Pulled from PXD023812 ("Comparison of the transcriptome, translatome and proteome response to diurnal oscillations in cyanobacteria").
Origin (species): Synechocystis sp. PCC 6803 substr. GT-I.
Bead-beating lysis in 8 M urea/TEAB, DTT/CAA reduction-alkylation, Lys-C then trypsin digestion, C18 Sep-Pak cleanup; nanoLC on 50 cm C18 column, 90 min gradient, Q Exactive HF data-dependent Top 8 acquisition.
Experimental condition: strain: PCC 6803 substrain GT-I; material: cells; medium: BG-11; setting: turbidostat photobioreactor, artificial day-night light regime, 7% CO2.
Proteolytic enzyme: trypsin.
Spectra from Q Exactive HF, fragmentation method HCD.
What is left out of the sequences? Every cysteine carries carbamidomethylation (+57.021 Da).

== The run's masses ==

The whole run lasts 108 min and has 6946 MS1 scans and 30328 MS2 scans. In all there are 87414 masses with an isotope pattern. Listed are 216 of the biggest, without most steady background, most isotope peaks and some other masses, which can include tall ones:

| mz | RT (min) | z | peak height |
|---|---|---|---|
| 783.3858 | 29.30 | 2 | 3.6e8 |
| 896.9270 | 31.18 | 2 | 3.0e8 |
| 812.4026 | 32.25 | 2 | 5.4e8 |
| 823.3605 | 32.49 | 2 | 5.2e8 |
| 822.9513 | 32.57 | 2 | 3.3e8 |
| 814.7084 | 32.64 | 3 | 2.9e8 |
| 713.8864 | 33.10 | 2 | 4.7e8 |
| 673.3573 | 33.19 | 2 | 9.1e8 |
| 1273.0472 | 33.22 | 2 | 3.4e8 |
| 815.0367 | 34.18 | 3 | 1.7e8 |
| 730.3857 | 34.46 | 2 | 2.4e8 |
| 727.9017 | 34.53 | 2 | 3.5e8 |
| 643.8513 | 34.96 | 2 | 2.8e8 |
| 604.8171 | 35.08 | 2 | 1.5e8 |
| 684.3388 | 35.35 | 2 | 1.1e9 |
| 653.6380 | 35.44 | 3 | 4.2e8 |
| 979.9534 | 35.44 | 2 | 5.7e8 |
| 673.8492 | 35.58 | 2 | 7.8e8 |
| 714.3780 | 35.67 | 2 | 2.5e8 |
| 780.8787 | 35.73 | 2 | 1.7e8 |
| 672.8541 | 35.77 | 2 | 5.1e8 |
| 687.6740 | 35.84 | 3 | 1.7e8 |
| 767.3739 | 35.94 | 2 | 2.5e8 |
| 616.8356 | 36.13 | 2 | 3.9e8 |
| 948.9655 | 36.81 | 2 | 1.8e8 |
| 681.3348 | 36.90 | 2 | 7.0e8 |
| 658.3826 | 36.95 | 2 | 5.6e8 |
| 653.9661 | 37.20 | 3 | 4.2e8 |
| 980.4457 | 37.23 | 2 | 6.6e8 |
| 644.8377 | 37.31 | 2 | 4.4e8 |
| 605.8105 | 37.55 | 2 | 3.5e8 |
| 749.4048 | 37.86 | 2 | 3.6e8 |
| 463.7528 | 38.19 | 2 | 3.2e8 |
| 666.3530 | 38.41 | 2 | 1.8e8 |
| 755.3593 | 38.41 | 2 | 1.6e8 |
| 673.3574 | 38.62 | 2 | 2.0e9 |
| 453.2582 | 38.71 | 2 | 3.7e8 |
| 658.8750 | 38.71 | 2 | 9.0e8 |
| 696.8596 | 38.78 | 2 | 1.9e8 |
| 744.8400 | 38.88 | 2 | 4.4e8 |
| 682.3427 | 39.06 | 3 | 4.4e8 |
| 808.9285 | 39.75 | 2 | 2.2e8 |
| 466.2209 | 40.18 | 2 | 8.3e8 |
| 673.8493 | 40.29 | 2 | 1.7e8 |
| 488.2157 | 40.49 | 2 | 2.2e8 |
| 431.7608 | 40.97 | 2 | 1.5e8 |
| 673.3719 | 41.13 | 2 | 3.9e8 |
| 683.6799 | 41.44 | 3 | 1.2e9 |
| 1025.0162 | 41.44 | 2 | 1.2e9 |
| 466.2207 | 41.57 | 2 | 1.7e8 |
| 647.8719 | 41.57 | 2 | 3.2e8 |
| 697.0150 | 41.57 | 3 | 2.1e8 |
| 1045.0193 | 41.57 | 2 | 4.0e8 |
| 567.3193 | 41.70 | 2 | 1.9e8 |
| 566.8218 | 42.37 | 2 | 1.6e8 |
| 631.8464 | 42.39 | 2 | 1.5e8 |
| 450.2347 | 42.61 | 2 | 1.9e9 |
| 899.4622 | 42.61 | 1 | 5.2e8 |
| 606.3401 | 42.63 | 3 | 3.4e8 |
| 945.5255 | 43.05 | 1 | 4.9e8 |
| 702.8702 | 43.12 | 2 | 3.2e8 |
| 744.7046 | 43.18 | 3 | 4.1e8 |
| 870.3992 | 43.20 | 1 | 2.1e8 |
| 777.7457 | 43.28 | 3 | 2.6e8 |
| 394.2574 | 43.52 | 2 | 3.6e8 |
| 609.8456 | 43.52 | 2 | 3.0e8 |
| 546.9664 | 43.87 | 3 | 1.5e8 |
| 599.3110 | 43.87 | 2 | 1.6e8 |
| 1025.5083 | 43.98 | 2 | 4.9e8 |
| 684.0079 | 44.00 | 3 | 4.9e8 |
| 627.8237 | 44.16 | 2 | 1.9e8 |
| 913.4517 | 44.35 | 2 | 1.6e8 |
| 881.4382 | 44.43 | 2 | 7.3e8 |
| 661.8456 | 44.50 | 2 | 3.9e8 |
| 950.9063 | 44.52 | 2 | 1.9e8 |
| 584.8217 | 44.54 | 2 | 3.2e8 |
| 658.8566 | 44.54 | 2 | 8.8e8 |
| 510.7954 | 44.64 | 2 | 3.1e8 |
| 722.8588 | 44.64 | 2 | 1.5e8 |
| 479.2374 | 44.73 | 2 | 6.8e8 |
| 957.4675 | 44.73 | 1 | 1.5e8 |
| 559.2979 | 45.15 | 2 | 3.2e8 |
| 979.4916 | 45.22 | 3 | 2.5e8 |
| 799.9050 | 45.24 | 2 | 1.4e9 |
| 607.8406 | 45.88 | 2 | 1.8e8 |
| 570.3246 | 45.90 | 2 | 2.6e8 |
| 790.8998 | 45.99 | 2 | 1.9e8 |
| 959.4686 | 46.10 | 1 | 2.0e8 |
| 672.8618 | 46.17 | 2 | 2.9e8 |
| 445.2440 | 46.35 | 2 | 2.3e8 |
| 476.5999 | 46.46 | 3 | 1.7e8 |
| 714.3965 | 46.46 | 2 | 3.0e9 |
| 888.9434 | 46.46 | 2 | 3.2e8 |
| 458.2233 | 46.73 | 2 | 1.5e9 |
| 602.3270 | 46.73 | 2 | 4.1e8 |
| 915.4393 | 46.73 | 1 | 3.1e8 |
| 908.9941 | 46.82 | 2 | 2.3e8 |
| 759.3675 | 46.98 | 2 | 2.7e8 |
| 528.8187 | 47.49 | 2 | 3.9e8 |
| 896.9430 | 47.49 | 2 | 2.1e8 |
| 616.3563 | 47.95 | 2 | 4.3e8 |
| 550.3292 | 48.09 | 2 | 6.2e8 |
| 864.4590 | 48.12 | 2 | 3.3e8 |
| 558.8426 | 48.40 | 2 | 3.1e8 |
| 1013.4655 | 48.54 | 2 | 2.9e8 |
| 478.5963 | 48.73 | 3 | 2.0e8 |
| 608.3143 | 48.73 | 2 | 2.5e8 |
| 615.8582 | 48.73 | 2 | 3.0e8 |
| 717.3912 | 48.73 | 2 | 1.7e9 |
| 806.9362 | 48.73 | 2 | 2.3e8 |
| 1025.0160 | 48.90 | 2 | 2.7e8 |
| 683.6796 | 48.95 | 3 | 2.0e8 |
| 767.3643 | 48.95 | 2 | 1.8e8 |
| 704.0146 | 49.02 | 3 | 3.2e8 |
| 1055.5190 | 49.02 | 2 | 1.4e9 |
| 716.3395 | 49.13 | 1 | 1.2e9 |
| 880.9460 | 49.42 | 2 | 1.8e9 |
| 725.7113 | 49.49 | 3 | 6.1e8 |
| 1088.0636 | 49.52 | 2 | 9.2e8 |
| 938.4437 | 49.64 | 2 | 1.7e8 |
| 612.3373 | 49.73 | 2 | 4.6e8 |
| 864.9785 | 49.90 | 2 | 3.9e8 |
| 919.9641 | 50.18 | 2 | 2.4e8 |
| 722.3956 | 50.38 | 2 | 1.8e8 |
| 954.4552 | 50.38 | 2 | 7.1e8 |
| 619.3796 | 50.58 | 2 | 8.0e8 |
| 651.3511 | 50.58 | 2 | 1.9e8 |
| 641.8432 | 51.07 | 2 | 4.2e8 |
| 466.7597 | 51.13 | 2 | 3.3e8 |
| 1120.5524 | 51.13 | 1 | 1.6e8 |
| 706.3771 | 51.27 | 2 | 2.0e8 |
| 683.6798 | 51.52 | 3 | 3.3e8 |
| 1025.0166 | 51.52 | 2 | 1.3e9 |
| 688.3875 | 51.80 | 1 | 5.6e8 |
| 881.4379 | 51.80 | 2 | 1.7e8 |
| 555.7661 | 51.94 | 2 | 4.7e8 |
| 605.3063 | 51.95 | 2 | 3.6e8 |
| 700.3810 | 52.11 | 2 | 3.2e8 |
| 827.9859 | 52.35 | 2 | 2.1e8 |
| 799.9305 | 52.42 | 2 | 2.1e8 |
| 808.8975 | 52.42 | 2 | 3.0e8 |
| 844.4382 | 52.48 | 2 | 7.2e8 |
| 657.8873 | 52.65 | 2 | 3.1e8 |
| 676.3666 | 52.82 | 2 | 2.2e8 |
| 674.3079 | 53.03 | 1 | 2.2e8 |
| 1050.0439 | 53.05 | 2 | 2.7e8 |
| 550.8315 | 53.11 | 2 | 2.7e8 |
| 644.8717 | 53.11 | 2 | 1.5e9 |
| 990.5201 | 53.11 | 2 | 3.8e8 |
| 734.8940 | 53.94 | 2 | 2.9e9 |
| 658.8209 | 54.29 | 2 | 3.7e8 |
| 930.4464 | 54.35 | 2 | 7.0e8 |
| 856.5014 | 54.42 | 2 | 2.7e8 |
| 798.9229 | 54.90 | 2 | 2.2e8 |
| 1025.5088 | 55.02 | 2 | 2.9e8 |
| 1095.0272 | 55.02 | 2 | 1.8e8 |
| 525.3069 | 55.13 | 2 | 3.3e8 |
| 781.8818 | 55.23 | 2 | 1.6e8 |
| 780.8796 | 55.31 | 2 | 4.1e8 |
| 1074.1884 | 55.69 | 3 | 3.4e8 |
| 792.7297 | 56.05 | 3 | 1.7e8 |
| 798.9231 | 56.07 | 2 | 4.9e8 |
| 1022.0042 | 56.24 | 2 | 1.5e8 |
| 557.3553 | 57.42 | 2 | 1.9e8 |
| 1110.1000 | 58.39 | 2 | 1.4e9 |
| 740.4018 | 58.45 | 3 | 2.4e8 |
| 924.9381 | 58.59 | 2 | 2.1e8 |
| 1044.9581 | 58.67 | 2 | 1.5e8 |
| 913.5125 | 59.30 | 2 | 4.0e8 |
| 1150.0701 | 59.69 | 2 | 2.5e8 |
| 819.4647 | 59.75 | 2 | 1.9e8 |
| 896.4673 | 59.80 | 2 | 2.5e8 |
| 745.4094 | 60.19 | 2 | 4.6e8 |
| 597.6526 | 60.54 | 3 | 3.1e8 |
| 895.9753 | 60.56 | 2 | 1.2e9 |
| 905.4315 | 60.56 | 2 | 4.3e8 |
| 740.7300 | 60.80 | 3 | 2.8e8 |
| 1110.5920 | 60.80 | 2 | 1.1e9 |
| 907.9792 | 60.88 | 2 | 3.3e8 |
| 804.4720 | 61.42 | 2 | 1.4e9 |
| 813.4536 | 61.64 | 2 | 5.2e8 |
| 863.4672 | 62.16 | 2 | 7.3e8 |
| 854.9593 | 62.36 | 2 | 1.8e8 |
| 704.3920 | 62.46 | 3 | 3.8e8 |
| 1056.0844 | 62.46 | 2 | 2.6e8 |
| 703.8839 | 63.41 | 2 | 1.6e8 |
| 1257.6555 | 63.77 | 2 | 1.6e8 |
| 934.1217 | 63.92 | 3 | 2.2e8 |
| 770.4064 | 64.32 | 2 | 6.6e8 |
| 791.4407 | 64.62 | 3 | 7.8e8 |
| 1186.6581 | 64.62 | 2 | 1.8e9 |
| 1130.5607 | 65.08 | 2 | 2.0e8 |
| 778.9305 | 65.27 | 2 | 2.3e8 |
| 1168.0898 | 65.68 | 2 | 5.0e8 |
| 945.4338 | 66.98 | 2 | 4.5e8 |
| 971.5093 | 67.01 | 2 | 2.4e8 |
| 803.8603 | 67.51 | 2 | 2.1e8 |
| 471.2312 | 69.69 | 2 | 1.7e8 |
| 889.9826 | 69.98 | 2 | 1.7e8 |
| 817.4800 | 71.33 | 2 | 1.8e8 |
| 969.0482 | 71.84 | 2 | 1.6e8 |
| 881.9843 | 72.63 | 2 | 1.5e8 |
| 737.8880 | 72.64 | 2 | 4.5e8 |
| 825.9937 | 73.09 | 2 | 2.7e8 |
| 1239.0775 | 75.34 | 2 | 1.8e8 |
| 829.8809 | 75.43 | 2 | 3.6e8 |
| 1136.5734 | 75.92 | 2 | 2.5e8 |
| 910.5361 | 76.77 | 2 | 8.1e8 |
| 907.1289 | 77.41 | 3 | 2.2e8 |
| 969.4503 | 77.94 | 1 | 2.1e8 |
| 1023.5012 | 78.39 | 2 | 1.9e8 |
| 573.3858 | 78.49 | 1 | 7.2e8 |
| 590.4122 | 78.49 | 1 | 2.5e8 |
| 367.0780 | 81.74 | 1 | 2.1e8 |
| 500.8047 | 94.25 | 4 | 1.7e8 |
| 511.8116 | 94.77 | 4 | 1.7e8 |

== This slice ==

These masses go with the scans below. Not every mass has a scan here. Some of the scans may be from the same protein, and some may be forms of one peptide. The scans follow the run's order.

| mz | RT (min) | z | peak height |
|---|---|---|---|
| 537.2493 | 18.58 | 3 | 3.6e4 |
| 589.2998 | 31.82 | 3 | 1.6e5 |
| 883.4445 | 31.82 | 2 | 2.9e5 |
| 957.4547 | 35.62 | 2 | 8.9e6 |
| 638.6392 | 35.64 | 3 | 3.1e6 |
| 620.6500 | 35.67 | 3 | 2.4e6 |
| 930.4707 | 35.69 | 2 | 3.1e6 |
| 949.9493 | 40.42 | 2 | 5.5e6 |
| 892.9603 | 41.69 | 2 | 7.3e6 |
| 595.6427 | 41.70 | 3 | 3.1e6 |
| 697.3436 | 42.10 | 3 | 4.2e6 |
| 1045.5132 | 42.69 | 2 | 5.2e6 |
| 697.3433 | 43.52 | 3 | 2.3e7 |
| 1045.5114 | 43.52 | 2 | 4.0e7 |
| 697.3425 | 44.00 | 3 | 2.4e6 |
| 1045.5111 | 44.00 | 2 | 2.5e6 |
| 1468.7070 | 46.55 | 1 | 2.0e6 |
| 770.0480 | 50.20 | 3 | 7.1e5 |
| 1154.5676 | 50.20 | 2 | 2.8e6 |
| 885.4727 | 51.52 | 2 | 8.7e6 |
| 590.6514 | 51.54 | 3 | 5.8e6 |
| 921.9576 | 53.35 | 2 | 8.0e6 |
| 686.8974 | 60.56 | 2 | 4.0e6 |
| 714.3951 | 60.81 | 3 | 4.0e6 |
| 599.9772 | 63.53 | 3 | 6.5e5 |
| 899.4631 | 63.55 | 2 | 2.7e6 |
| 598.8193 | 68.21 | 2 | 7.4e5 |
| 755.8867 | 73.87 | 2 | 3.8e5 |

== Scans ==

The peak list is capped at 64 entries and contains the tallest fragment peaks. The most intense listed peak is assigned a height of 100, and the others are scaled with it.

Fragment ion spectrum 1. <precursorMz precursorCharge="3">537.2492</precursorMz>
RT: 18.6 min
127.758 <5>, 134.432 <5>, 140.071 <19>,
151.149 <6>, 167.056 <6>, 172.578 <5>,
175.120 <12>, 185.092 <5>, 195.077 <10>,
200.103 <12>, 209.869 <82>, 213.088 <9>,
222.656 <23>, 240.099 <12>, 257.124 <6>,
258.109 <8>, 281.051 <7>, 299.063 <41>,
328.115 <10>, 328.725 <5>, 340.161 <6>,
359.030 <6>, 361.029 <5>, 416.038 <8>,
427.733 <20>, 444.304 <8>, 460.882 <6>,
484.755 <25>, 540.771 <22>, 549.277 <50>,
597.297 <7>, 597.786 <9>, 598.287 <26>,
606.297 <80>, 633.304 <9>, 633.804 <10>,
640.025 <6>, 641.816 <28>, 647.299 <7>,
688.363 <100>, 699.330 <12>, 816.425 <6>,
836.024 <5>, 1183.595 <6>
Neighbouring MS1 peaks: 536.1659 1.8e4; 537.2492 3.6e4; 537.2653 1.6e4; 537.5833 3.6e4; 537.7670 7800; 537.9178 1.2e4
Fragment matches:
y1: 175.120
y3: 444.304
y3 2+: 222.656
y7 2+: 427.733
y8 2+: 484.755
y9 2+: 549.277
y10 2+: 606.297
y11 2+: 641.816
y12 2+: 699.330
b2: 213.088
b3: 328.115
y10-H2O 2+: 597.297
y10-NH3 2+: 597.786
y11-NH3 2+: 633.304
b2-H2O: 195.077
a2: 185.092
y11-NH3 2+ 13C: 633.804
Plausible peptides:
#1 (pyro)-QTDANENSAHDIRR, probability 99%

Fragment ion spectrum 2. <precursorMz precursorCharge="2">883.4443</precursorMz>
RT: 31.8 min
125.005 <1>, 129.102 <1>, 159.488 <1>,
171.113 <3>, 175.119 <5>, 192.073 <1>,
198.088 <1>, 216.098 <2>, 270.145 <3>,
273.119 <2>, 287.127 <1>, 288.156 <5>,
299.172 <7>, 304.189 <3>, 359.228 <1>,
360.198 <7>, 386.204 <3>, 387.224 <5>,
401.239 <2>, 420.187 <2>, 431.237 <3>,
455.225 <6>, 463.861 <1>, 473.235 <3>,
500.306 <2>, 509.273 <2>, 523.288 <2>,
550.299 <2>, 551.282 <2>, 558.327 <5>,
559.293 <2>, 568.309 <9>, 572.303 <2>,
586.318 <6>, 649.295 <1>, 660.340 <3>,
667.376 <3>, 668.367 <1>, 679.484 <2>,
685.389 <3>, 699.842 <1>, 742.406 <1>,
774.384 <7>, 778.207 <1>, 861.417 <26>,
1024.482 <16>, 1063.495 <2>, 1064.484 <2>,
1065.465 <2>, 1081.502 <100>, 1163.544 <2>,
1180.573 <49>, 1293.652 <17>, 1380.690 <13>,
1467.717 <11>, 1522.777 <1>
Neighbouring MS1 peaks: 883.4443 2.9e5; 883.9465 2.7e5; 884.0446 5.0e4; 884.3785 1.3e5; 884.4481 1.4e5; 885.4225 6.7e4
Fragment matches:
y1: 175.119
y3: 360.198
y4: 431.237
y5: 559.293
y6: 660.340
y7: 774.384
y8: 861.417
y9: 1024.482
y10: 1081.502
y11: 1180.573
y12: 1293.652
y13: 1380.690
y14: 1467.717
b2: 171.113
b3: 299.172
b4: 386.204
b5: 473.235
b6: 586.318
b7: 685.389
b8: 742.406
y10-H2O: 1063.495
y10-NH3: 1064.484
y11-NH3: 1163.544
b5-H2O: 455.225
b6-H2O: 568.309
b7-H2O: 667.376
b7-NH3: 668.367
a6: 558.327
QS-H2O internal: 198.088
QS internal: 216.098
SSL-H2O internal: 270.145
GQS internal: 273.119
SSL internal: 288.156
SSLV internal: 387.224
Plausible peptides:
#1 LGQSSLVGYSNTQAANR, probability 99%

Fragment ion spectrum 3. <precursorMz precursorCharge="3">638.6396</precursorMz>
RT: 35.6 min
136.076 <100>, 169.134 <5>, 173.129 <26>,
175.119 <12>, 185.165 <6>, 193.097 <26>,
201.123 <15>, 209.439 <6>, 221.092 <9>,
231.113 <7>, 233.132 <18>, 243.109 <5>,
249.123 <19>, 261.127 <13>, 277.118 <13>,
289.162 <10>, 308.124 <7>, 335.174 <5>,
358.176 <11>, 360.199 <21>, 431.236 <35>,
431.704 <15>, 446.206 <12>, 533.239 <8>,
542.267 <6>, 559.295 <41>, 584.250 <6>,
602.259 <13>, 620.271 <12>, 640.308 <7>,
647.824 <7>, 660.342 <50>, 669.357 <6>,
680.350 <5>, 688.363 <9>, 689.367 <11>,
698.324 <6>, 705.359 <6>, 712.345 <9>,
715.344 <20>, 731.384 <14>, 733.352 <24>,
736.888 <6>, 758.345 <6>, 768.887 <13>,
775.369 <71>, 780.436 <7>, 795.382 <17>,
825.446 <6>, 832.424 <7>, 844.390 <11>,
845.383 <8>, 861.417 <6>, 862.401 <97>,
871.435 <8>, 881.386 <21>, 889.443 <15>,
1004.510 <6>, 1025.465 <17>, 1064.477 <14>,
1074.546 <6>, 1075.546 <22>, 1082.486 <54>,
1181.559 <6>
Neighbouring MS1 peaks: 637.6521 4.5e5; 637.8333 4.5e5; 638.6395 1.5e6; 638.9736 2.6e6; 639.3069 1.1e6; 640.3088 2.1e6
Against scan 2, the neutral mass is about 148.02 Da heavier. Shared peaks include that scan's y1, y3, y4, y5 and y6.
Fragment matches:
y1: 175.119
y2: 289.162
y3: 360.199
y4: 431.236
y5: 559.295
y6: 660.342
y7: 775.369
y8: 862.401
y8 2+: 431.704
y9: 1025.465
y10: 1082.486
y11: 1181.559
y12 2+: 647.824
b2: 261.127
b4: 446.206
b5: 533.239
b6: 620.271
b7: 733.352
b8: 832.424
b9: 889.443
y5-NH3: 542.267
y7-NH3: 758.345
y8-H2O: 844.390
y8-NH3: 845.383
y10-H2O: 1064.477
b6-H2O: 602.259
b7-CH4SO: 669.357
b7-H2O: 715.344
b9-CH4SO: 825.446
b9-H2O: 871.435
b11-CH4SO: 1075.546
a2: 233.132
a7: 705.359
SL-CO internal: 173.129
GY-CO internal: 193.097
SL internal: 201.123
GY internal: 221.092
GYS internal: 308.124
imm. Y: 136.076
Plausible peptides:
#1 M(ox)LGQSSLVGYSN(deam)TQAANR, probability 99%

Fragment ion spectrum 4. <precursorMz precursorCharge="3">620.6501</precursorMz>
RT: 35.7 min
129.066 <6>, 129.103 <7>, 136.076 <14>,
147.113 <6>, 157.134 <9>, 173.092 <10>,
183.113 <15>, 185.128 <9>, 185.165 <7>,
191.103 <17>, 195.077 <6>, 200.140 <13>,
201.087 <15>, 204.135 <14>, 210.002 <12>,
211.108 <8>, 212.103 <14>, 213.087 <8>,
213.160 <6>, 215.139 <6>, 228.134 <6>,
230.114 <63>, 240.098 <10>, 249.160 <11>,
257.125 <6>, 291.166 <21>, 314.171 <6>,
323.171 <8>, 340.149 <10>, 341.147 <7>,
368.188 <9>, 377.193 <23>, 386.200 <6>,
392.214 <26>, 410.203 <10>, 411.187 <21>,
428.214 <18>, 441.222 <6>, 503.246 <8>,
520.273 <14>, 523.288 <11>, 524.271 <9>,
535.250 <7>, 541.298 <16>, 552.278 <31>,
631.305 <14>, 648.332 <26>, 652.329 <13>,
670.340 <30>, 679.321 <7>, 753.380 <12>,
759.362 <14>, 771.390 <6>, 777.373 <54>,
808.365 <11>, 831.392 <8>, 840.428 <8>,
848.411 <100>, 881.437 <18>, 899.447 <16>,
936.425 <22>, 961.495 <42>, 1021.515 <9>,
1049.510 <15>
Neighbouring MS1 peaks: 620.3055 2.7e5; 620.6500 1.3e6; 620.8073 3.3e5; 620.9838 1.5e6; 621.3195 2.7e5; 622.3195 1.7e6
Fragment matches:
y1: 147.113
y2: 204.135
y3: 291.166
y4: 392.214
y5: 520.273
y6: 648.332
y7: 777.373
y8: 848.411
y9: 961.495
b2: 228.134
b4: 428.214
b5: 541.298
b6: 670.340
b7: 771.390
b8: 899.447
y1-H2O: 129.103
y5-NH3: 503.246
y6-NH3: 631.305
y7-H2O: 759.362
y8-NH3: 831.392
b2-NH3: 211.108
b3-NH3: 340.149
b4-H2O: 410.203
b4-NH3: 411.187
b5-H2O: 523.288
b5-NH3: 524.271
b6-H2O: 652.329
b7-H2O: 753.380
b8-H2O: 881.437
a2: 200.140
AL-CO internal: 157.134
EA-CO internal: 173.092
AL internal: 185.128
EA internal: 201.087
TQ-H2O internal: 212.103
TQ internal: 230.114
QQ internal: 257.125
EAL internal: 314.171
Plausible peptides:
#1 QVEALETQLAEQQTSGK, probability 99%

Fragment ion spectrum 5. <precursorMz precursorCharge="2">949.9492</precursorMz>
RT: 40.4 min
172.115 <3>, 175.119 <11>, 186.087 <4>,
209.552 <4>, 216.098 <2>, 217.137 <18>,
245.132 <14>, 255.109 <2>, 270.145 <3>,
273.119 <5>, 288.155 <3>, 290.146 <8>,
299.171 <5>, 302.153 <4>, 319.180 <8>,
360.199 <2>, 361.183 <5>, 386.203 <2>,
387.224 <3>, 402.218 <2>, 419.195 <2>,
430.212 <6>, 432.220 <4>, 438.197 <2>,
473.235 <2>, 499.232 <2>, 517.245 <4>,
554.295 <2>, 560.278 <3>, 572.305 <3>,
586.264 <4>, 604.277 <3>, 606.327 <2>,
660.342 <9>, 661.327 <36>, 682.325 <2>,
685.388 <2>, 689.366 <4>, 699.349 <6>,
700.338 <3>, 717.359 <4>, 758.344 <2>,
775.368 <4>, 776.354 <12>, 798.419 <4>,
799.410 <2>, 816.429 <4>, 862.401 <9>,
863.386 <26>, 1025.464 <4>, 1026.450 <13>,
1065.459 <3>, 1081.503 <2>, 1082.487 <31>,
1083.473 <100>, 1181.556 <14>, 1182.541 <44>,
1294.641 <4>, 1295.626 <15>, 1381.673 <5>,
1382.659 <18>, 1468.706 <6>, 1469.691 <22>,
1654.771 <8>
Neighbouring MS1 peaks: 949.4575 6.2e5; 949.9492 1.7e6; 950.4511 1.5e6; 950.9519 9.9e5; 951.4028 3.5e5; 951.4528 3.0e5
Fragment matches:
y1: 175.119
y2: 290.146
y3: 361.183
y4: 432.220
y5: 560.278
y6: 661.327
y7: 776.354
y8: 863.386
y9: 1026.450
y10: 1083.473
y11: 1182.541
y12: 1295.626
y13: 1382.659
y14: 1469.691
y16: 1654.771
b2: 245.132
b3: 302.153
b4: 430.212
b5: 517.245
b6: 604.277
b7: 717.359
b8: 816.429
y2-NH3: 273.119
y7-H2O: 758.344
y10-H2O: 1065.459
b5-H2O: 499.232
b6-H2O: 586.264
b7-H2O: 699.349
b7-NH3: 700.338
b8-H2O: 798.419
b8-NH3: 799.410
a2: 217.137
a4: 402.218
a7: 689.366
GQ internal: 186.087
QS internal: 216.098
SSL-H2O internal: 270.145
SSL internal: 288.155
LGQ internal: 299.171
LGQS internal: 386.203
SSLV internal: 387.224
Plausible peptides:
#1 MLGQSSLVGYSN(deam)TQAAN(deam)R, probability 98%

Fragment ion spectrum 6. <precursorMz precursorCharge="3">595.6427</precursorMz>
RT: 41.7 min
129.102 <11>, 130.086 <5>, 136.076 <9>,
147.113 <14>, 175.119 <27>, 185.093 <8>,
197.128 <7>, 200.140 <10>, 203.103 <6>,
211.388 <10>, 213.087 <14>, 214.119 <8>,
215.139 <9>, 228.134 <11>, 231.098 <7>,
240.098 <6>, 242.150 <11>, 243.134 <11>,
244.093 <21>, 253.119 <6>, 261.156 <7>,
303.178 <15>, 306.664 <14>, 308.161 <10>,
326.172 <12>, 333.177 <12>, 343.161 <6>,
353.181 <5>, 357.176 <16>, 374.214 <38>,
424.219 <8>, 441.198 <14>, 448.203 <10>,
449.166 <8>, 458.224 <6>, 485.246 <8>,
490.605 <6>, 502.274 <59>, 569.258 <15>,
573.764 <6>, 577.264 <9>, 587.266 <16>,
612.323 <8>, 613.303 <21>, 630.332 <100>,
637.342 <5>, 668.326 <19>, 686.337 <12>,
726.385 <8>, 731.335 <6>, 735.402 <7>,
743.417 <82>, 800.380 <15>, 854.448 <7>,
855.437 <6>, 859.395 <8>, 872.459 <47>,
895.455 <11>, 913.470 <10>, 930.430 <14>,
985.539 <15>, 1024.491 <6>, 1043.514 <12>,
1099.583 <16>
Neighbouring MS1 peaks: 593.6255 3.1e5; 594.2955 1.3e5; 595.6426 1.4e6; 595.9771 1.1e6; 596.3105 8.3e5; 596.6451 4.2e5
Fragment matches:
y1: 175.119
y2: 303.178
y3: 374.214
y4: 502.274
y5: 630.332
y6: 743.417
y7: 872.459
y8: 985.539
y9: 1099.583
b2: 231.098
b5: 587.266
b6: 686.337
b7: 800.380
b8: 913.470
y4-NH3: 485.246
y5-NH3: 613.303
y6-NH3: 726.385
y7-H2O: 854.448
y7-NH3: 855.437
b2-H2O: 213.087
b3-H2O: 326.172
b4-H2O: 441.198
b5-H2O: 569.258
b6-H2O: 668.326
b8-H2O: 895.455
b9-H2O: 1024.491
a2: 203.103
TI-H2O internal: 197.128
QV-CO internal: 200.140
VN internal: 214.119
TI internal: 215.139
QV internal: 228.134
IQ internal: 242.150
LE internal: 243.134
DQ internal: 244.093
DQV internal: 343.161
IDQ internal: 357.176
TIDQ internal: 458.224
Plausible peptides:
#1 ETIDQVNLEIQQAQR, probability 99%

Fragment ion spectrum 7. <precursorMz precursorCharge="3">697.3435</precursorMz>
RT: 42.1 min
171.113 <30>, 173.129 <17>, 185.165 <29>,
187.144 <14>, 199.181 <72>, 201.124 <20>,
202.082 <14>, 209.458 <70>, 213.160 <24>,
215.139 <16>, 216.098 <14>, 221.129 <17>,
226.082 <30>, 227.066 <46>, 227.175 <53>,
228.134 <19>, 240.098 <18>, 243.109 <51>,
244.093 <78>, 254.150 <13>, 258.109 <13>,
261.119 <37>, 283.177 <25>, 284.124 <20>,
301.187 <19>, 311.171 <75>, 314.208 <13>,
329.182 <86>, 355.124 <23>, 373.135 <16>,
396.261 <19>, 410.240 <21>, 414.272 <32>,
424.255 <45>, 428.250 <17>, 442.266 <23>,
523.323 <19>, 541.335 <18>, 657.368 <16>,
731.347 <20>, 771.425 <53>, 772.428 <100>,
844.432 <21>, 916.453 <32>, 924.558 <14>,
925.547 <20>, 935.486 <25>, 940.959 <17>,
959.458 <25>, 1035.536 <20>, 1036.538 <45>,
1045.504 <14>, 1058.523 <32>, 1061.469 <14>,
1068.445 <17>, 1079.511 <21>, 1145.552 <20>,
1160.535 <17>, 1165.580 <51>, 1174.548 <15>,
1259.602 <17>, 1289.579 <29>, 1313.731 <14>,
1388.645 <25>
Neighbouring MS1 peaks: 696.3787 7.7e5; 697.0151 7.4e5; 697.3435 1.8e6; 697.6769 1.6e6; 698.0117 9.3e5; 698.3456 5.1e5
Fragment matches:
y2: 261.119
b2: 171.113
b3: 228.134
b4: 329.182
b5: 442.266
b6: 541.335
b9: 925.547
b12: 1313.731
b12 2+: 657.368
y2-H2O: 243.109
y2-NH3: 244.093
y3-NH3: 373.135
b4-H2O: 311.171
b5-H2O: 424.255
b6-H2O: 523.323
a4: 301.187
a5: 414.272
GGT internal: 216.098
TIV internal: 314.208
Plausible peptides:
#1 LGGTIVN(deam)IRPYQADSNEQN, probability 60%
#2 LGGTIVNIRPYQ(deam)ADSNEQN, probability 15%
#3 LGGTIVNIRPYQADSN(deam)EQN, probability 5%
#4 anything else, probability 20%
Too few site-determining ions to place the modification firmly.

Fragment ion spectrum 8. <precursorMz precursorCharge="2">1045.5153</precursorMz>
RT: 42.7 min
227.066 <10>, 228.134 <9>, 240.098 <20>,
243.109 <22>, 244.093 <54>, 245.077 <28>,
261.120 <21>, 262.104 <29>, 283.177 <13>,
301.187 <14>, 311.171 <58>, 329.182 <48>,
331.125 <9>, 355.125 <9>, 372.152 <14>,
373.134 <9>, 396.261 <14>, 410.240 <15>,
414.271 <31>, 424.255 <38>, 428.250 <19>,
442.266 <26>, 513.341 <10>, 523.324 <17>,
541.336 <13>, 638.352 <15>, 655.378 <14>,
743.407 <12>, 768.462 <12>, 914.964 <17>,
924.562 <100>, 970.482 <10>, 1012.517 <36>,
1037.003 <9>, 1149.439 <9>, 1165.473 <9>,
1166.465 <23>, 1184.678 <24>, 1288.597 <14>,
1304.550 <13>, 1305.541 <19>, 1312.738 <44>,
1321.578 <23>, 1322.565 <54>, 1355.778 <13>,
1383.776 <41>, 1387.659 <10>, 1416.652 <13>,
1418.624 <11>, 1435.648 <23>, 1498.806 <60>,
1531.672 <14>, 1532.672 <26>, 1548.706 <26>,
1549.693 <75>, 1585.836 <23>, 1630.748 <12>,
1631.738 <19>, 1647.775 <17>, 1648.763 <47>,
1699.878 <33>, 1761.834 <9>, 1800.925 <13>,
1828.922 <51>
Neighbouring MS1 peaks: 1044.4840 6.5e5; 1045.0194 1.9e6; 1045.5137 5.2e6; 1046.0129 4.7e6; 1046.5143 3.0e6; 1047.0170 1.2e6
Fragment matches:
y2: 262.104
y10: 1166.465
y11: 1322.565
y12: 1435.648
y13: 1549.693
y14: 1648.763
y15: 1761.834
b3: 228.134
b4: 329.182
b5: 442.266
b6: 541.336
b7: 655.378
b8: 768.462
b9: 924.562
b11: 1184.678
b12: 1312.738
b13: 1383.776
b14: 1498.806
b15: 1585.836
b16: 1699.878
b17: 1828.922
b17 2+: 914.964
y2-H2O: 244.093
y2-NH3: 245.077
y3-H2O: 373.134
y10-NH3: 1149.439
y11-H2O: 1304.550
y11-NH3: 1305.541
y12-NH3: 1418.624
y13-H2O: 1531.672
y13-NH3: 1532.672
y14-H2O: 1630.748
y14-NH3: 1631.738
b4-H2O: 311.171
b5-H2O: 424.255
b6-H2O: 523.324
b7-NH3: 638.352
b18-NH3 2+: 970.482
a4: 301.187
a5: 414.271
a6: 513.341
a13: 1355.778
a17: 1800.925
precursor-NH3 2+: 1037.003
SNE internal: 331.125
NEQ internal: 372.152
TIVN internal: 428.250
Plausible peptides:
#1 LGGTIVNIRPYQADSNEQN(deam), probability 95%

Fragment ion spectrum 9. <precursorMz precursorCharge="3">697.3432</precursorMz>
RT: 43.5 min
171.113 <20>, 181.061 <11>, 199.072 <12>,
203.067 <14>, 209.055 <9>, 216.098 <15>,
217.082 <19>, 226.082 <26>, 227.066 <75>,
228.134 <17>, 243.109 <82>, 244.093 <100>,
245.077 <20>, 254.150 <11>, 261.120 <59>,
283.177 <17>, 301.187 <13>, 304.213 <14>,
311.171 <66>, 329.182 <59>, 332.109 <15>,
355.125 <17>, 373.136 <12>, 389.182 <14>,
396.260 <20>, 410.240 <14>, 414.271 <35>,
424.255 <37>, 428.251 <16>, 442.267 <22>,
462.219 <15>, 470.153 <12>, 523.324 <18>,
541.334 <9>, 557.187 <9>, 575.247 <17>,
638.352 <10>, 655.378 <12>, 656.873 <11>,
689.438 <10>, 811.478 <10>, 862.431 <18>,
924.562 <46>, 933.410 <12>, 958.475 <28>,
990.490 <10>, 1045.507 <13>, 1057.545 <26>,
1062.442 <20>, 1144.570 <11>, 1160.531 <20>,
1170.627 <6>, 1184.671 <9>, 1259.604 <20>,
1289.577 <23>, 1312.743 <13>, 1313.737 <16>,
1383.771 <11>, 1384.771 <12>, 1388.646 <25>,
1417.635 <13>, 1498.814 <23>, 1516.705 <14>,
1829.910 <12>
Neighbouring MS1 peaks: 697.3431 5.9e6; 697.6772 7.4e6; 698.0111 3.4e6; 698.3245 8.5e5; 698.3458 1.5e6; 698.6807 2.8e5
Same neutral mass as scan 8, at another charge. A modification may sit on another residue here, which would move the fragments between the two sites. The peaks in common include that scan's b5, b6, b7, b9, b11, b12, b13 and b14.
Fragment matches:
y2: 261.120
b2: 171.113
b3: 228.134
b4: 329.182
b5: 442.267
b6: 541.334
b7: 655.378
b9: 924.562
b11: 1184.671
b12: 1312.743
b12 2+: 656.873
b13: 1383.771
b14: 1498.814
b17: 1829.910
y2-H2O: 243.109
y2-NH3: 244.093
y3-NH3: 373.136
y12-H2O: 1417.635
b4-H2O: 311.171
b5-H2O: 424.255
b6-H2O: 523.324
b7-NH3: 638.352
a4: 301.187
a5: 414.271
precursor 2+: 1045.507
DS internal: 203.067
GGT internal: 216.098
N(deam)E-CO internal: 217.082
N(deam)E-H2O internal: 227.066
N(deam)E internal: 245.077
SN(deam)E internal: 332.109
PYQ internal: 389.182
TIVN internal: 428.251
PYQAD internal: 575.247
b12 13C: 1313.737
b13 13C: 1384.771
Plausible peptides:
#1 LGGTIVNIRPYQADSN(deam)EQN, probability 85%
#2 LGGTIVNIRPYQADSNEQN(deam), probability 5%
Too few site-determining ions to place the modification firmly.

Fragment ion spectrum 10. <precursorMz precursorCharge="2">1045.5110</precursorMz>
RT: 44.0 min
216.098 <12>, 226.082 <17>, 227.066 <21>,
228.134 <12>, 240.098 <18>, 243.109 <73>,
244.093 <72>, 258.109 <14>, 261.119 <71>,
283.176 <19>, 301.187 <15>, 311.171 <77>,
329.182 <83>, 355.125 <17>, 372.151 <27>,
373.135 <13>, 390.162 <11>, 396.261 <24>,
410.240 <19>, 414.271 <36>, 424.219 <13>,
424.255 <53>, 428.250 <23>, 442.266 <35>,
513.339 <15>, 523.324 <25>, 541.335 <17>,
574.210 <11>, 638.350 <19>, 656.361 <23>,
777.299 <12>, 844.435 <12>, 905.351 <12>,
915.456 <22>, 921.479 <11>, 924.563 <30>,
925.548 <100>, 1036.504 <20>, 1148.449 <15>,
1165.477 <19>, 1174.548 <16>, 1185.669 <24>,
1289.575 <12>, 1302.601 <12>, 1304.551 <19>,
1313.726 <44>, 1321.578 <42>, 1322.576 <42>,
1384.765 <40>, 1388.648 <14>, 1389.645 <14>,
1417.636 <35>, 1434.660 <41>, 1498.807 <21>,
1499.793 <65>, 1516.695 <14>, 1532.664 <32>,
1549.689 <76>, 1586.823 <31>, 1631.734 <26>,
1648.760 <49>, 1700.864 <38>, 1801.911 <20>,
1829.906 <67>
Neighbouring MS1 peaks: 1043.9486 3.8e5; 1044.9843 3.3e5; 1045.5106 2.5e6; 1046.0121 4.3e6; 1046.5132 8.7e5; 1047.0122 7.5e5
The same neutral mass as scan 9, in a different charge state and at about the same time. A modification may sit on another residue here, which would move the fragments between the two sites. Recurring here: that scan's b3, b4, b5, b6, b17 and y2.
Fragment matches:
y2: 261.119
y3: 390.162
y7: 777.299
y10: 1165.477
y11: 1321.578
y12: 1434.660
y13: 1549.689
y14: 1648.760
b3: 228.134
b4: 329.182
b5: 442.266
b6: 541.335
b7: 656.361
b9: 925.548
b11: 1185.669
b12: 1313.726
b13: 1384.765
b14: 1499.793
b15: 1586.823
b16: 1700.864
b17: 1829.906
b17 2+: 915.456
y2-H2O: 243.109
y2-NH3: 244.093
y3-H2O: 372.151
y3-NH3: 373.135
y5-NH3: 574.210
y10-NH3: 1148.449
y11-NH3: 1304.551
y12-NH3: 1417.636
y13-NH3: 1532.664
y14-NH3: 1631.734
b4-H2O: 311.171
b5-H2O: 424.255
b6-H2O: 523.324
b7-H2O: 638.350
a4: 301.187
a5: 414.271
a6: 513.339
a17: 1801.911
precursor-H2O 2+: 1036.504
GGT internal: 216.098
EQ-H2O internal: 240.098
EQ internal: 258.109
y11 13C: 1322.576
Plausible peptides:
#1 LGGTIVN(deam)IRPYQADSNEQN, probability 99%

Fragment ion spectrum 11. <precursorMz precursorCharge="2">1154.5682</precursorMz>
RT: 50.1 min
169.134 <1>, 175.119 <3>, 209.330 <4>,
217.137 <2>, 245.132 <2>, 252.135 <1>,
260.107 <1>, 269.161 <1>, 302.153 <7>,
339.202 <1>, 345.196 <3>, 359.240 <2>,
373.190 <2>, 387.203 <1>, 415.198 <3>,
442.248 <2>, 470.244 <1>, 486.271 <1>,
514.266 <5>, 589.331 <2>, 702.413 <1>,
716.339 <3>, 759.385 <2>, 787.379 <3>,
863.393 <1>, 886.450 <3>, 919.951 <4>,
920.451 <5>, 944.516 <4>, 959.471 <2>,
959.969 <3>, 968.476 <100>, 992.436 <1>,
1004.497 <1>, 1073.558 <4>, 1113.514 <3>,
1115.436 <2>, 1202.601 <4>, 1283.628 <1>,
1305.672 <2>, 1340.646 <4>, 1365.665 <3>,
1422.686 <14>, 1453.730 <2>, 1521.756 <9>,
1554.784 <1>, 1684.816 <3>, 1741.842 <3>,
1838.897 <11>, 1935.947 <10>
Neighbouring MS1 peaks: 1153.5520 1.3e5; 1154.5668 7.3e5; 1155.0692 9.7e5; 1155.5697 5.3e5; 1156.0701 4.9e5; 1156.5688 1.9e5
Fragment matches:
y1: 175.119
y3: 359.240
y5: 589.331
y6: 702.413
y9: 944.516
y10: 1073.558
y11: 1202.601
y12: 1365.665
y13: 1422.686
y14: 1521.756
y15: 1684.816
y16: 1741.842
y17: 1838.897
y17 2+: 919.951
y18: 1935.947
y18 2+: 968.476
b2: 245.132
b3: 302.153
b4: 373.190
b5: 470.244
b8: 787.379
b9: 886.450
y18-H2O 2+: 959.471
y18-NH3 2+: 959.969
a2: 217.137
a4: 345.196
a5: 442.248
a8: 759.385
PPG internal: 252.135
MGA internal: 260.107
PPGY internal: 415.198
PPGYV internal: 514.266
y17 2+ 13C: 920.451
Plausible peptides:
#1 LMGAPPGYVGYEEGGQLTEAIR, probability 99%

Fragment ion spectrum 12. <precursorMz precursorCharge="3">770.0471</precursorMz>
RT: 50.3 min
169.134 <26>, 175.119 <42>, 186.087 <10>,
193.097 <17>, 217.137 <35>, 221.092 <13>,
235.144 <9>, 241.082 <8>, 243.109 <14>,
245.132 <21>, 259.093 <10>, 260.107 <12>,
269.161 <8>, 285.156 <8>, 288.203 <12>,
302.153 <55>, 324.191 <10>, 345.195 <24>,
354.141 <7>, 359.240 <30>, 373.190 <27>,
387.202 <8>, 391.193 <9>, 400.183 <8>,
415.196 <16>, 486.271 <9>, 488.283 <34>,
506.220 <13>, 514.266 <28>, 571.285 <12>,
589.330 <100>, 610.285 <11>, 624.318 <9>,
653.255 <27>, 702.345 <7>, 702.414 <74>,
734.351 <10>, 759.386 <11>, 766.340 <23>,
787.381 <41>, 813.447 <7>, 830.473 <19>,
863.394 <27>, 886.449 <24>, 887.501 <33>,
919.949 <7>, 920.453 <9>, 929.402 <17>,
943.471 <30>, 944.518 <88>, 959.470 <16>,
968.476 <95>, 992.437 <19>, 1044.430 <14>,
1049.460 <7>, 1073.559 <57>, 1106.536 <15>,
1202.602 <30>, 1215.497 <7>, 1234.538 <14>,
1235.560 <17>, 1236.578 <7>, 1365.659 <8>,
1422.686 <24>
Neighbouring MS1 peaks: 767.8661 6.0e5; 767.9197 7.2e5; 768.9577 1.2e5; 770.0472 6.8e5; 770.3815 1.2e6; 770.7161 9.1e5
The same neutral mass as scan 11, at another charge and at about the same time. Recurring here: that scan's y6, y9, y10, y11, y12, y13, y17 2+ and y18 2+.
Fragment matches:
y1: 175.119
y2: 288.203
y3: 359.240
y4: 488.283
y5: 589.330
y6: 702.414
y7: 830.473
y8: 887.501
y9: 944.518
y10: 1073.559
y11: 1202.602
y12: 1365.659
y13: 1422.686
y17 2+: 919.949
y18 2+: 968.476
b2: 245.132
b3: 302.153
b4: 373.190
b7: 624.318
b8: 787.381
b9: 886.449
b10: 943.471
b11: 1106.536
y7-NH3: 813.447
y18-H2O 2+: 959.470
a2: 217.137
a4: 345.195
a8: 759.386
GQ internal: 186.087
GY-CO internal: 193.097
GY internal: 221.092
EE-H2O internal: 241.082
GGQ internal: 243.109
EE internal: 259.093
MGA internal: 260.107
PPGY internal: 415.196
PPGYV internal: 514.266
PPGYVG internal: 571.285
y17 2+ 13C: 920.453
Plausible peptides:
#1 LMGAPPGYVGYEEGGQLTEAIR, probability 99%

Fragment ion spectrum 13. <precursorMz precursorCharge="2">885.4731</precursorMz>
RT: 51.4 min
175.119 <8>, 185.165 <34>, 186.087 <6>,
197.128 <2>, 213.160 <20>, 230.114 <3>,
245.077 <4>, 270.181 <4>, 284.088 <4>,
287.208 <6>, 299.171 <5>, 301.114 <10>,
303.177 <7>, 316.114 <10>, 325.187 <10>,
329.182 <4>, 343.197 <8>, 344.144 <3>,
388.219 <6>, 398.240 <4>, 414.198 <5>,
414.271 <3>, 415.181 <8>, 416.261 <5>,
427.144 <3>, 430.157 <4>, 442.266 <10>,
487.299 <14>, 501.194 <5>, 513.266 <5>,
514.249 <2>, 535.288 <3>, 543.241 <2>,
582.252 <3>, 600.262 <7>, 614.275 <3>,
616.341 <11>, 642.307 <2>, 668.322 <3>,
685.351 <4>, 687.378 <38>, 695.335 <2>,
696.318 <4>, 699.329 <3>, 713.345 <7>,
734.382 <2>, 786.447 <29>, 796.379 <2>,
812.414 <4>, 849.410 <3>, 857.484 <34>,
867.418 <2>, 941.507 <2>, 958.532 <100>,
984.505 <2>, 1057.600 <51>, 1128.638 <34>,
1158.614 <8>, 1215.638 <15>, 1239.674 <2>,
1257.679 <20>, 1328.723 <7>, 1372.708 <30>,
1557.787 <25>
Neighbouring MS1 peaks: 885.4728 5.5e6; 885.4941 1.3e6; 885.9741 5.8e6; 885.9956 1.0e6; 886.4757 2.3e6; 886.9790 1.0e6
Fragment matches:
y1: 175.119
y2: 303.177
y3: 416.261
y4: 487.299
y5: 616.341
y6: 687.378
y7: 786.447
y8: 857.484
y9: 958.532
y10: 1057.600
y11: 1128.638
y12: 1257.679
y13: 1372.708
y15: 1557.787
b2: 213.160
b3: 270.181
b4: 398.240
b5: 513.266
b6: 642.307
b7: 713.345
b8: 812.414
b10: 984.505
y9-NH3: 941.507
y12-H2O: 1239.674
b7-H2O: 695.335
b7-NH3: 696.318
a2: 185.165
a7: 685.351
GQ internal: 186.087
DE internal: 245.077
IGQ internal: 299.171
GQD internal: 301.114
DEA internal: 316.114
IGQD internal: 414.198
DEAV internal: 415.181
GQDE internal: 430.157
Plausible peptides:
#1 VIGQDEAVTAVAEAIQR, probability 99%
Probably co-isolated: ITQVIGPVIDAQFPSGK, charge 2, m/z 885.49; its peaks: b3 343.197, y4 388.219, b4 442.266, y5 535.288, y7 734.382, y8 849.410, y11 1158.614, y12 1215.638, y13 1328.723

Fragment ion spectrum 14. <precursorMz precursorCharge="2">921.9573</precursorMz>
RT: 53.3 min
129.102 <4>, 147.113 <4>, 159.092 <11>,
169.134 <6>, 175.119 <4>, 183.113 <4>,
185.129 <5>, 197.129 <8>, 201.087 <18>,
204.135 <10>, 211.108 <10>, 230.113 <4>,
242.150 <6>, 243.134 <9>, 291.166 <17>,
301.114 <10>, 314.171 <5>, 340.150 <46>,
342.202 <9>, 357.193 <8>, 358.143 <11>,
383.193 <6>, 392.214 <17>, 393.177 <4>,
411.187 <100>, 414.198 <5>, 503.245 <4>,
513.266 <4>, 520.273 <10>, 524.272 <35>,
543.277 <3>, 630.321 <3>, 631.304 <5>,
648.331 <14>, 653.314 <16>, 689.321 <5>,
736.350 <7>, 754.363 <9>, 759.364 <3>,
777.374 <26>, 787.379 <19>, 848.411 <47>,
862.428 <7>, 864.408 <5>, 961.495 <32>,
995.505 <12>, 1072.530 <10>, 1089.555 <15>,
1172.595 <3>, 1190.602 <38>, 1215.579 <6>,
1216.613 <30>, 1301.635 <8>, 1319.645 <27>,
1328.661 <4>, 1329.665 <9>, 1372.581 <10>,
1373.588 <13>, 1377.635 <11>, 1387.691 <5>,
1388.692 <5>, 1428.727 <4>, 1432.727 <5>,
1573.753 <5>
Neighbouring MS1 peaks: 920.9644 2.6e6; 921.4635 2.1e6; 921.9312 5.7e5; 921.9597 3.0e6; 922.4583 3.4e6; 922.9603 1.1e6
Compared with scan 4, this peptide measures about 17.03 Da lighter. Shared peaks include that scan's y2, y3, y4, y5, y6, y7, y8 and y9. Moved by the same mass: that scan's b2 to 211.108, b4 to 411.187, b5 to 524.272, b6 to 653.314, b7 to 754.363.
Fragment matches:
y1: 147.113
y2: 204.135
y3: 291.166
y4: 392.214
y5: 520.273
y6: 648.331
y7: 777.374
y8: 848.411
y9: 961.495
y10: 1089.555
y11: 1190.602
y12: 1319.645
y13: 1432.727
b2: 211.108
b3: 340.150
b4: 411.187
b5: 524.272
b6: 653.314
b7: 754.363
b9: 995.505
y1-H2O: 129.102
y5-NH3: 503.245
y6-H2O: 630.321
y6-NH3: 631.304
y7-H2O: 759.364
y10-NH3: 1072.530
y11-H2O: 1172.595
y12-H2O: 1301.635
b4-H2O: 393.177
b7-H2O: 736.350
b8-H2O: 864.408
a2: 183.113
a4: 383.193
AL internal: 185.129
EA internal: 201.087
TQ internal: 230.113
QL internal: 242.150
LE internal: 243.134
EAL internal: 314.171
Plausible peptides:
#1 (pyro)-QVEALETQLAEQQTSGK, probability 99%

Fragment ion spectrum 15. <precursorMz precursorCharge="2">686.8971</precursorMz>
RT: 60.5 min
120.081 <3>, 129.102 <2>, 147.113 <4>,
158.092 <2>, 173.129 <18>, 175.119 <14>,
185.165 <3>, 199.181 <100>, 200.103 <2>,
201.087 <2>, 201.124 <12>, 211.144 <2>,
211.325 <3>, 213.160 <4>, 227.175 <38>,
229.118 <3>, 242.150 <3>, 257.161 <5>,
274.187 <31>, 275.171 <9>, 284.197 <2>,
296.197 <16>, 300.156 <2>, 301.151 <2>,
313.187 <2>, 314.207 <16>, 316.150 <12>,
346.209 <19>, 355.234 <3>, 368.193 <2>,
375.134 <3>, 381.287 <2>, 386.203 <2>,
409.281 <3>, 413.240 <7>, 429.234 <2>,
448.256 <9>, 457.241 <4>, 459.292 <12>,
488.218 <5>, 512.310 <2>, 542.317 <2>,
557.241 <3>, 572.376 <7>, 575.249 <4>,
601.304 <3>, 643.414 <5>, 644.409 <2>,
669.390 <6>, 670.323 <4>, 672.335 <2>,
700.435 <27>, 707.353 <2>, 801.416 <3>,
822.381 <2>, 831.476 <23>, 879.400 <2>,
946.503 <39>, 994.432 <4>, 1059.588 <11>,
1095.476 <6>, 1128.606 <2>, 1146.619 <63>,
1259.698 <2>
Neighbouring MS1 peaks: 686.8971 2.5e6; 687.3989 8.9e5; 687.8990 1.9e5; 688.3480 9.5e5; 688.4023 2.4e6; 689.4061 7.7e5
Fragment matches:
y1: 147.113
y3: 275.171
y4: 346.209
y5: 459.292
y6: 572.376
y7: 643.414
y8: 700.435
y9: 831.476
y10: 946.503
y11: 1059.588
y12: 1146.619
y13: 1259.698
b2: 227.175
b3: 314.207
b5: 542.317
b8: 801.416
y1-H2O: 129.102
y2-NH3: 201.124
y3-H2O: 257.161
y12-H2O: 1128.606
b3-H2O: 296.197
b4-H2O: 409.281
a2: 199.181
AGA internal: 200.103
LD internal: 229.118
GAL internal: 242.150
IAGA internal: 313.187
SLD internal: 316.150
GALI internal: 355.234
DMGA internal: 375.134
ISLD internal: 429.234
Plausible peptides:
#1 LISLDMGALIAGAK, probability 99%

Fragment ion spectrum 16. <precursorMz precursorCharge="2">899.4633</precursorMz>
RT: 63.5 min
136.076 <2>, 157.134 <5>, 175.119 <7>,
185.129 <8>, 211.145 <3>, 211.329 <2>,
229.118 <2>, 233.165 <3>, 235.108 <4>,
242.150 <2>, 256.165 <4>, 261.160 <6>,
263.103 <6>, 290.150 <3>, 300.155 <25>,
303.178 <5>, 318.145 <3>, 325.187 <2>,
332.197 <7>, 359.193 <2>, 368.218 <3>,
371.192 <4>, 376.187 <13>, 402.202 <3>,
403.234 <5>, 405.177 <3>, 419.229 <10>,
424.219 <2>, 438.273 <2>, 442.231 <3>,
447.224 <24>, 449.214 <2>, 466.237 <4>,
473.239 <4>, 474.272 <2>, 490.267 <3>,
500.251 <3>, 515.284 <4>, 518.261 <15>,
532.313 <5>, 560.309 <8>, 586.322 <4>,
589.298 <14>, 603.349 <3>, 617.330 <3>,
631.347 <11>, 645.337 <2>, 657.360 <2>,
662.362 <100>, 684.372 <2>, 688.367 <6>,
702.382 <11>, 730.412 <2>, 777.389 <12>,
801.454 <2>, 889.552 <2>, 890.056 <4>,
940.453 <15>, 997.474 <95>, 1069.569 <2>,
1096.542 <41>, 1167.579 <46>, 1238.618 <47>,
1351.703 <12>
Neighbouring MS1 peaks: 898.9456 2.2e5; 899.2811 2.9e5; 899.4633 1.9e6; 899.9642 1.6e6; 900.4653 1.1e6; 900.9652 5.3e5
Fragment matches:
y1: 175.119
y3: 303.178
y4: 466.237
y6: 662.362
y7: 777.389
y8: 940.453
y9: 997.474
y10: 1096.542
y11: 1167.579
y12: 1238.618
y13: 1351.703
b2: 185.129
b3: 300.155
b4: 447.224
b5: 560.309
b6: 631.347
b7: 702.382
b8: 801.454
y4-NH3: 449.214
y6-NH3: 645.337
b7-H2O: 684.372
a2: 157.134
a4: 419.229
a5: 532.313
a6: 603.349
LD internal: 229.118
FL-CO internal: 233.165
DF-CO internal: 235.108
AAV internal: 242.150
LAA internal: 256.165
FL internal: 261.160
DF internal: 263.103
FLA internal: 332.197
LDF internal: 376.187
FLAA internal: 403.234
imm. Y: 136.076
Plausible peptides:
#1 ALDFLAAVGYDPVYGAR, probability 99%

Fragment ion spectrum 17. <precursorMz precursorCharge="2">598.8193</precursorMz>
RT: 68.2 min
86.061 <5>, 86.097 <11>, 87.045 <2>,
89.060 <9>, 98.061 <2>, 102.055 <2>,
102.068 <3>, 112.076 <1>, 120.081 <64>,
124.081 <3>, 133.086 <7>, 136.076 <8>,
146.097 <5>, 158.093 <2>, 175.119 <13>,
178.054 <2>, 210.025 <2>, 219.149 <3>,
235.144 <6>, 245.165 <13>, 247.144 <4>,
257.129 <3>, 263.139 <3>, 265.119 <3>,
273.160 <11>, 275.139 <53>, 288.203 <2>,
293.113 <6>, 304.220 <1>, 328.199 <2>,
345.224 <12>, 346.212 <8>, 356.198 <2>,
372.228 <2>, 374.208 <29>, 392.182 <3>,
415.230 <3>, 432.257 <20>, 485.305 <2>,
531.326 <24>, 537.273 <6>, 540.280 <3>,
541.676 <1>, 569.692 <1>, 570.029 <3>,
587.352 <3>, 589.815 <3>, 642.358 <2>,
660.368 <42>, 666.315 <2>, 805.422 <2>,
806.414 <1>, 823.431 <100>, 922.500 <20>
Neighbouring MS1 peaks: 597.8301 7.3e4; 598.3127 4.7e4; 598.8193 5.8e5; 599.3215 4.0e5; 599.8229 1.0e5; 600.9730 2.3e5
Fragment matches:
y1: 175.119
y2: 288.203
y3: 345.224
y4: 432.257
y5: 531.326
y6: 660.368
y7: 823.431
y8: 922.500
b2: 275.139
b3: 374.208
b4: 537.273
b5: 666.315
y1-NH3: 158.093
y3-NH3: 328.199
y4-NH3: 415.230
y6-H2O: 642.358
y7-H2O: 805.422
b2-H2O: 257.129
b3-H2O: 356.198
a2: 247.144
a3: 346.212
precursor-H2O 2+: 589.815
VY-CO internal: 235.144
VY internal: 263.139
YE-CO internal: 265.119
YE internal: 293.113
VYE internal: 392.182
imm. L/I: 86.097
imm. E: 102.055
imm. F: 120.081
imm. Y: 136.076
Plausible peptides:
#1 (fo)-VFVYEVSGLR, probability 85%
#2 anything else, probability 15%

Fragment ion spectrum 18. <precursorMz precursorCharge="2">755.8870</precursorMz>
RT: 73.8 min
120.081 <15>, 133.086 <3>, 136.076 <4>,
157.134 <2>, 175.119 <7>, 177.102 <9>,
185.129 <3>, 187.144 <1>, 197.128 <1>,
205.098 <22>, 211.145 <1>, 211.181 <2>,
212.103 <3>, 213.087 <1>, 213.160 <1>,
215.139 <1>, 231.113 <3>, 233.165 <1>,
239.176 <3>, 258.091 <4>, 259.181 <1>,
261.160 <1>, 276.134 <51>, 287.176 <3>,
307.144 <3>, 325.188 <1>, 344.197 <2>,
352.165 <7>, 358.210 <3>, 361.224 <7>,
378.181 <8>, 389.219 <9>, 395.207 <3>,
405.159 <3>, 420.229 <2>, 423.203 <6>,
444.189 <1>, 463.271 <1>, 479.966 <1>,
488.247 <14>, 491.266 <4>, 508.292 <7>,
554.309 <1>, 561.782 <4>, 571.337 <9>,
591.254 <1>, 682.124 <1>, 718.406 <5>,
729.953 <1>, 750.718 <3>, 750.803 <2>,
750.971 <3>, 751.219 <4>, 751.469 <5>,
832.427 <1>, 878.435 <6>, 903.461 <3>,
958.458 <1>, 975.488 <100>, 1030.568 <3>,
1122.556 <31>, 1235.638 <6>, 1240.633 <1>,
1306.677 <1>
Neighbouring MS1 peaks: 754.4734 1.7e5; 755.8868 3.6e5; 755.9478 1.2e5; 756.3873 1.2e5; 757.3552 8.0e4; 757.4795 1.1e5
Fragment matches:
y1: 175.119
y4: 571.337
y5: 718.406
y6: 878.435
y7: 975.488
y7 2+: 488.247
y8: 1122.556
y8 2+: 561.782
y9: 1235.638
y10: 1306.677
b2: 205.098
b3: 276.134
b4: 389.219
y4-NH3: 554.309
y7-NH3: 958.458
a2: 177.102
a4: 361.224
AL-CO internal: 157.134
AL internal: 185.129
LF-CO internal: 233.165
PC internal: 258.091
LF internal: 261.160
LFP internal: 358.210
FPC internal: 405.159
imm. F: 120.081
Plausible peptides:
#1 GFALFPCFPWLR, probability 99%

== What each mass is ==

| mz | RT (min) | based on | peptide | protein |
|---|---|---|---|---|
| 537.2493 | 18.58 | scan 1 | (pyro)-QTDANENSAHDIRR | cpcD |
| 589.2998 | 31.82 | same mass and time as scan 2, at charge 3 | LGQSSLVGYSNTQAANR | cpcD |
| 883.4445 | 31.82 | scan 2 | LGQSSLVGYSNTQAANR | cpcD |
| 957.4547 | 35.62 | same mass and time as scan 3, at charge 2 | M(ox)LGQSSLVGYSN(deam)TQAANR | cpcD |
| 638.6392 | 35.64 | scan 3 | M(ox)LGQSSLVGYSN(deam)TQAANR | cpcD |
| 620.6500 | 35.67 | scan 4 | QVEALETQLAEQQTSGK | clpB2 |
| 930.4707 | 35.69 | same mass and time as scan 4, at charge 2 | QVEALETQLAEQQTSGK | clpB2 |
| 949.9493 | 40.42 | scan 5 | MLGQSSLVGYSN(deam)TQAAN(deam)R | cpcD |
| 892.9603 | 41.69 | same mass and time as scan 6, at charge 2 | ETIDQVNLEIQQAQR | clpB2 |
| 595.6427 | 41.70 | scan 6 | ETIDQVNLEIQQAQR | clpB2 |
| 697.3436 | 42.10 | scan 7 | LGGTIVN(deam)IRPYQADSNEQN (site uncertain) | cpcD |
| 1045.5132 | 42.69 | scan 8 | LGGTIVNIRPYQADSNEQN(deam) | cpcD |
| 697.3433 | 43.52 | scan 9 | LGGTIVNIRPYQADSN(deam)EQN (site uncertain) | cpcD |
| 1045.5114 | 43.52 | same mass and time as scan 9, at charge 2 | LGGTIVNIRPYQADSN(deam)EQN (site uncertain) | cpcD |
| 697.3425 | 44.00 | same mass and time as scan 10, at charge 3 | LGGTIVN(deam)IRPYQADSNEQN | cpcD |
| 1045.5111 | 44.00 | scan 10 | LGGTIVN(deam)IRPYQADSNEQN | cpcD |
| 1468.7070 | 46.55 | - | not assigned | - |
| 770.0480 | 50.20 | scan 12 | LMGAPPGYVGYEEGGQLTEAIR | clpB2 |
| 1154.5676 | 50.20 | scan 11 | LMGAPPGYVGYEEGGQLTEAIR | clpB2 |
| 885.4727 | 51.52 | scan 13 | VIGQDEAVTAVAEAIQR | clpB2 |
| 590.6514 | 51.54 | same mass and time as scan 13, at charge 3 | VIGQDEAVTAVAEAIQR | clpB2 |
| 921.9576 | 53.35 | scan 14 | (pyro)-QVEALETQLAEQQTSGK | clpB2 |
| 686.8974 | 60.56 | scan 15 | LISLDMGALIAGAK | clpB2 |
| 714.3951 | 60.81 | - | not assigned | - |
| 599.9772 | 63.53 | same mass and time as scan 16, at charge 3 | ALDFLAAVGYDPVYGAR | clpB2 |
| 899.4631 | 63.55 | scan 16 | ALDFLAAVGYDPVYGAR | clpB2 |
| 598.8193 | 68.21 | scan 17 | (fo)-VFVYEVSGLR | cpcD |
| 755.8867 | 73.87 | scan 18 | GFALFPCFPWLR | sll0873 |

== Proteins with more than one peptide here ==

- Scans 1, 2, 3, 5, 7, 8, 9, 10 and 17: 5 peptides of Phycobilisome 8.9 kDa linker polypeptide, phycocyanin-associated, rod (cpcD, P73202). These scans cover residues 1-42 and 65-83 of its 83 residues.
- Scans 4, 6, 11, 12, 13, 14, 15 and 16: 6 peptides of Chaperone protein ClpB 2 (clpB2, P74361). These scans cover residues 239-252, 479-493, 514-530, 576-592, 652-673 and 806-822 of its 872 residues.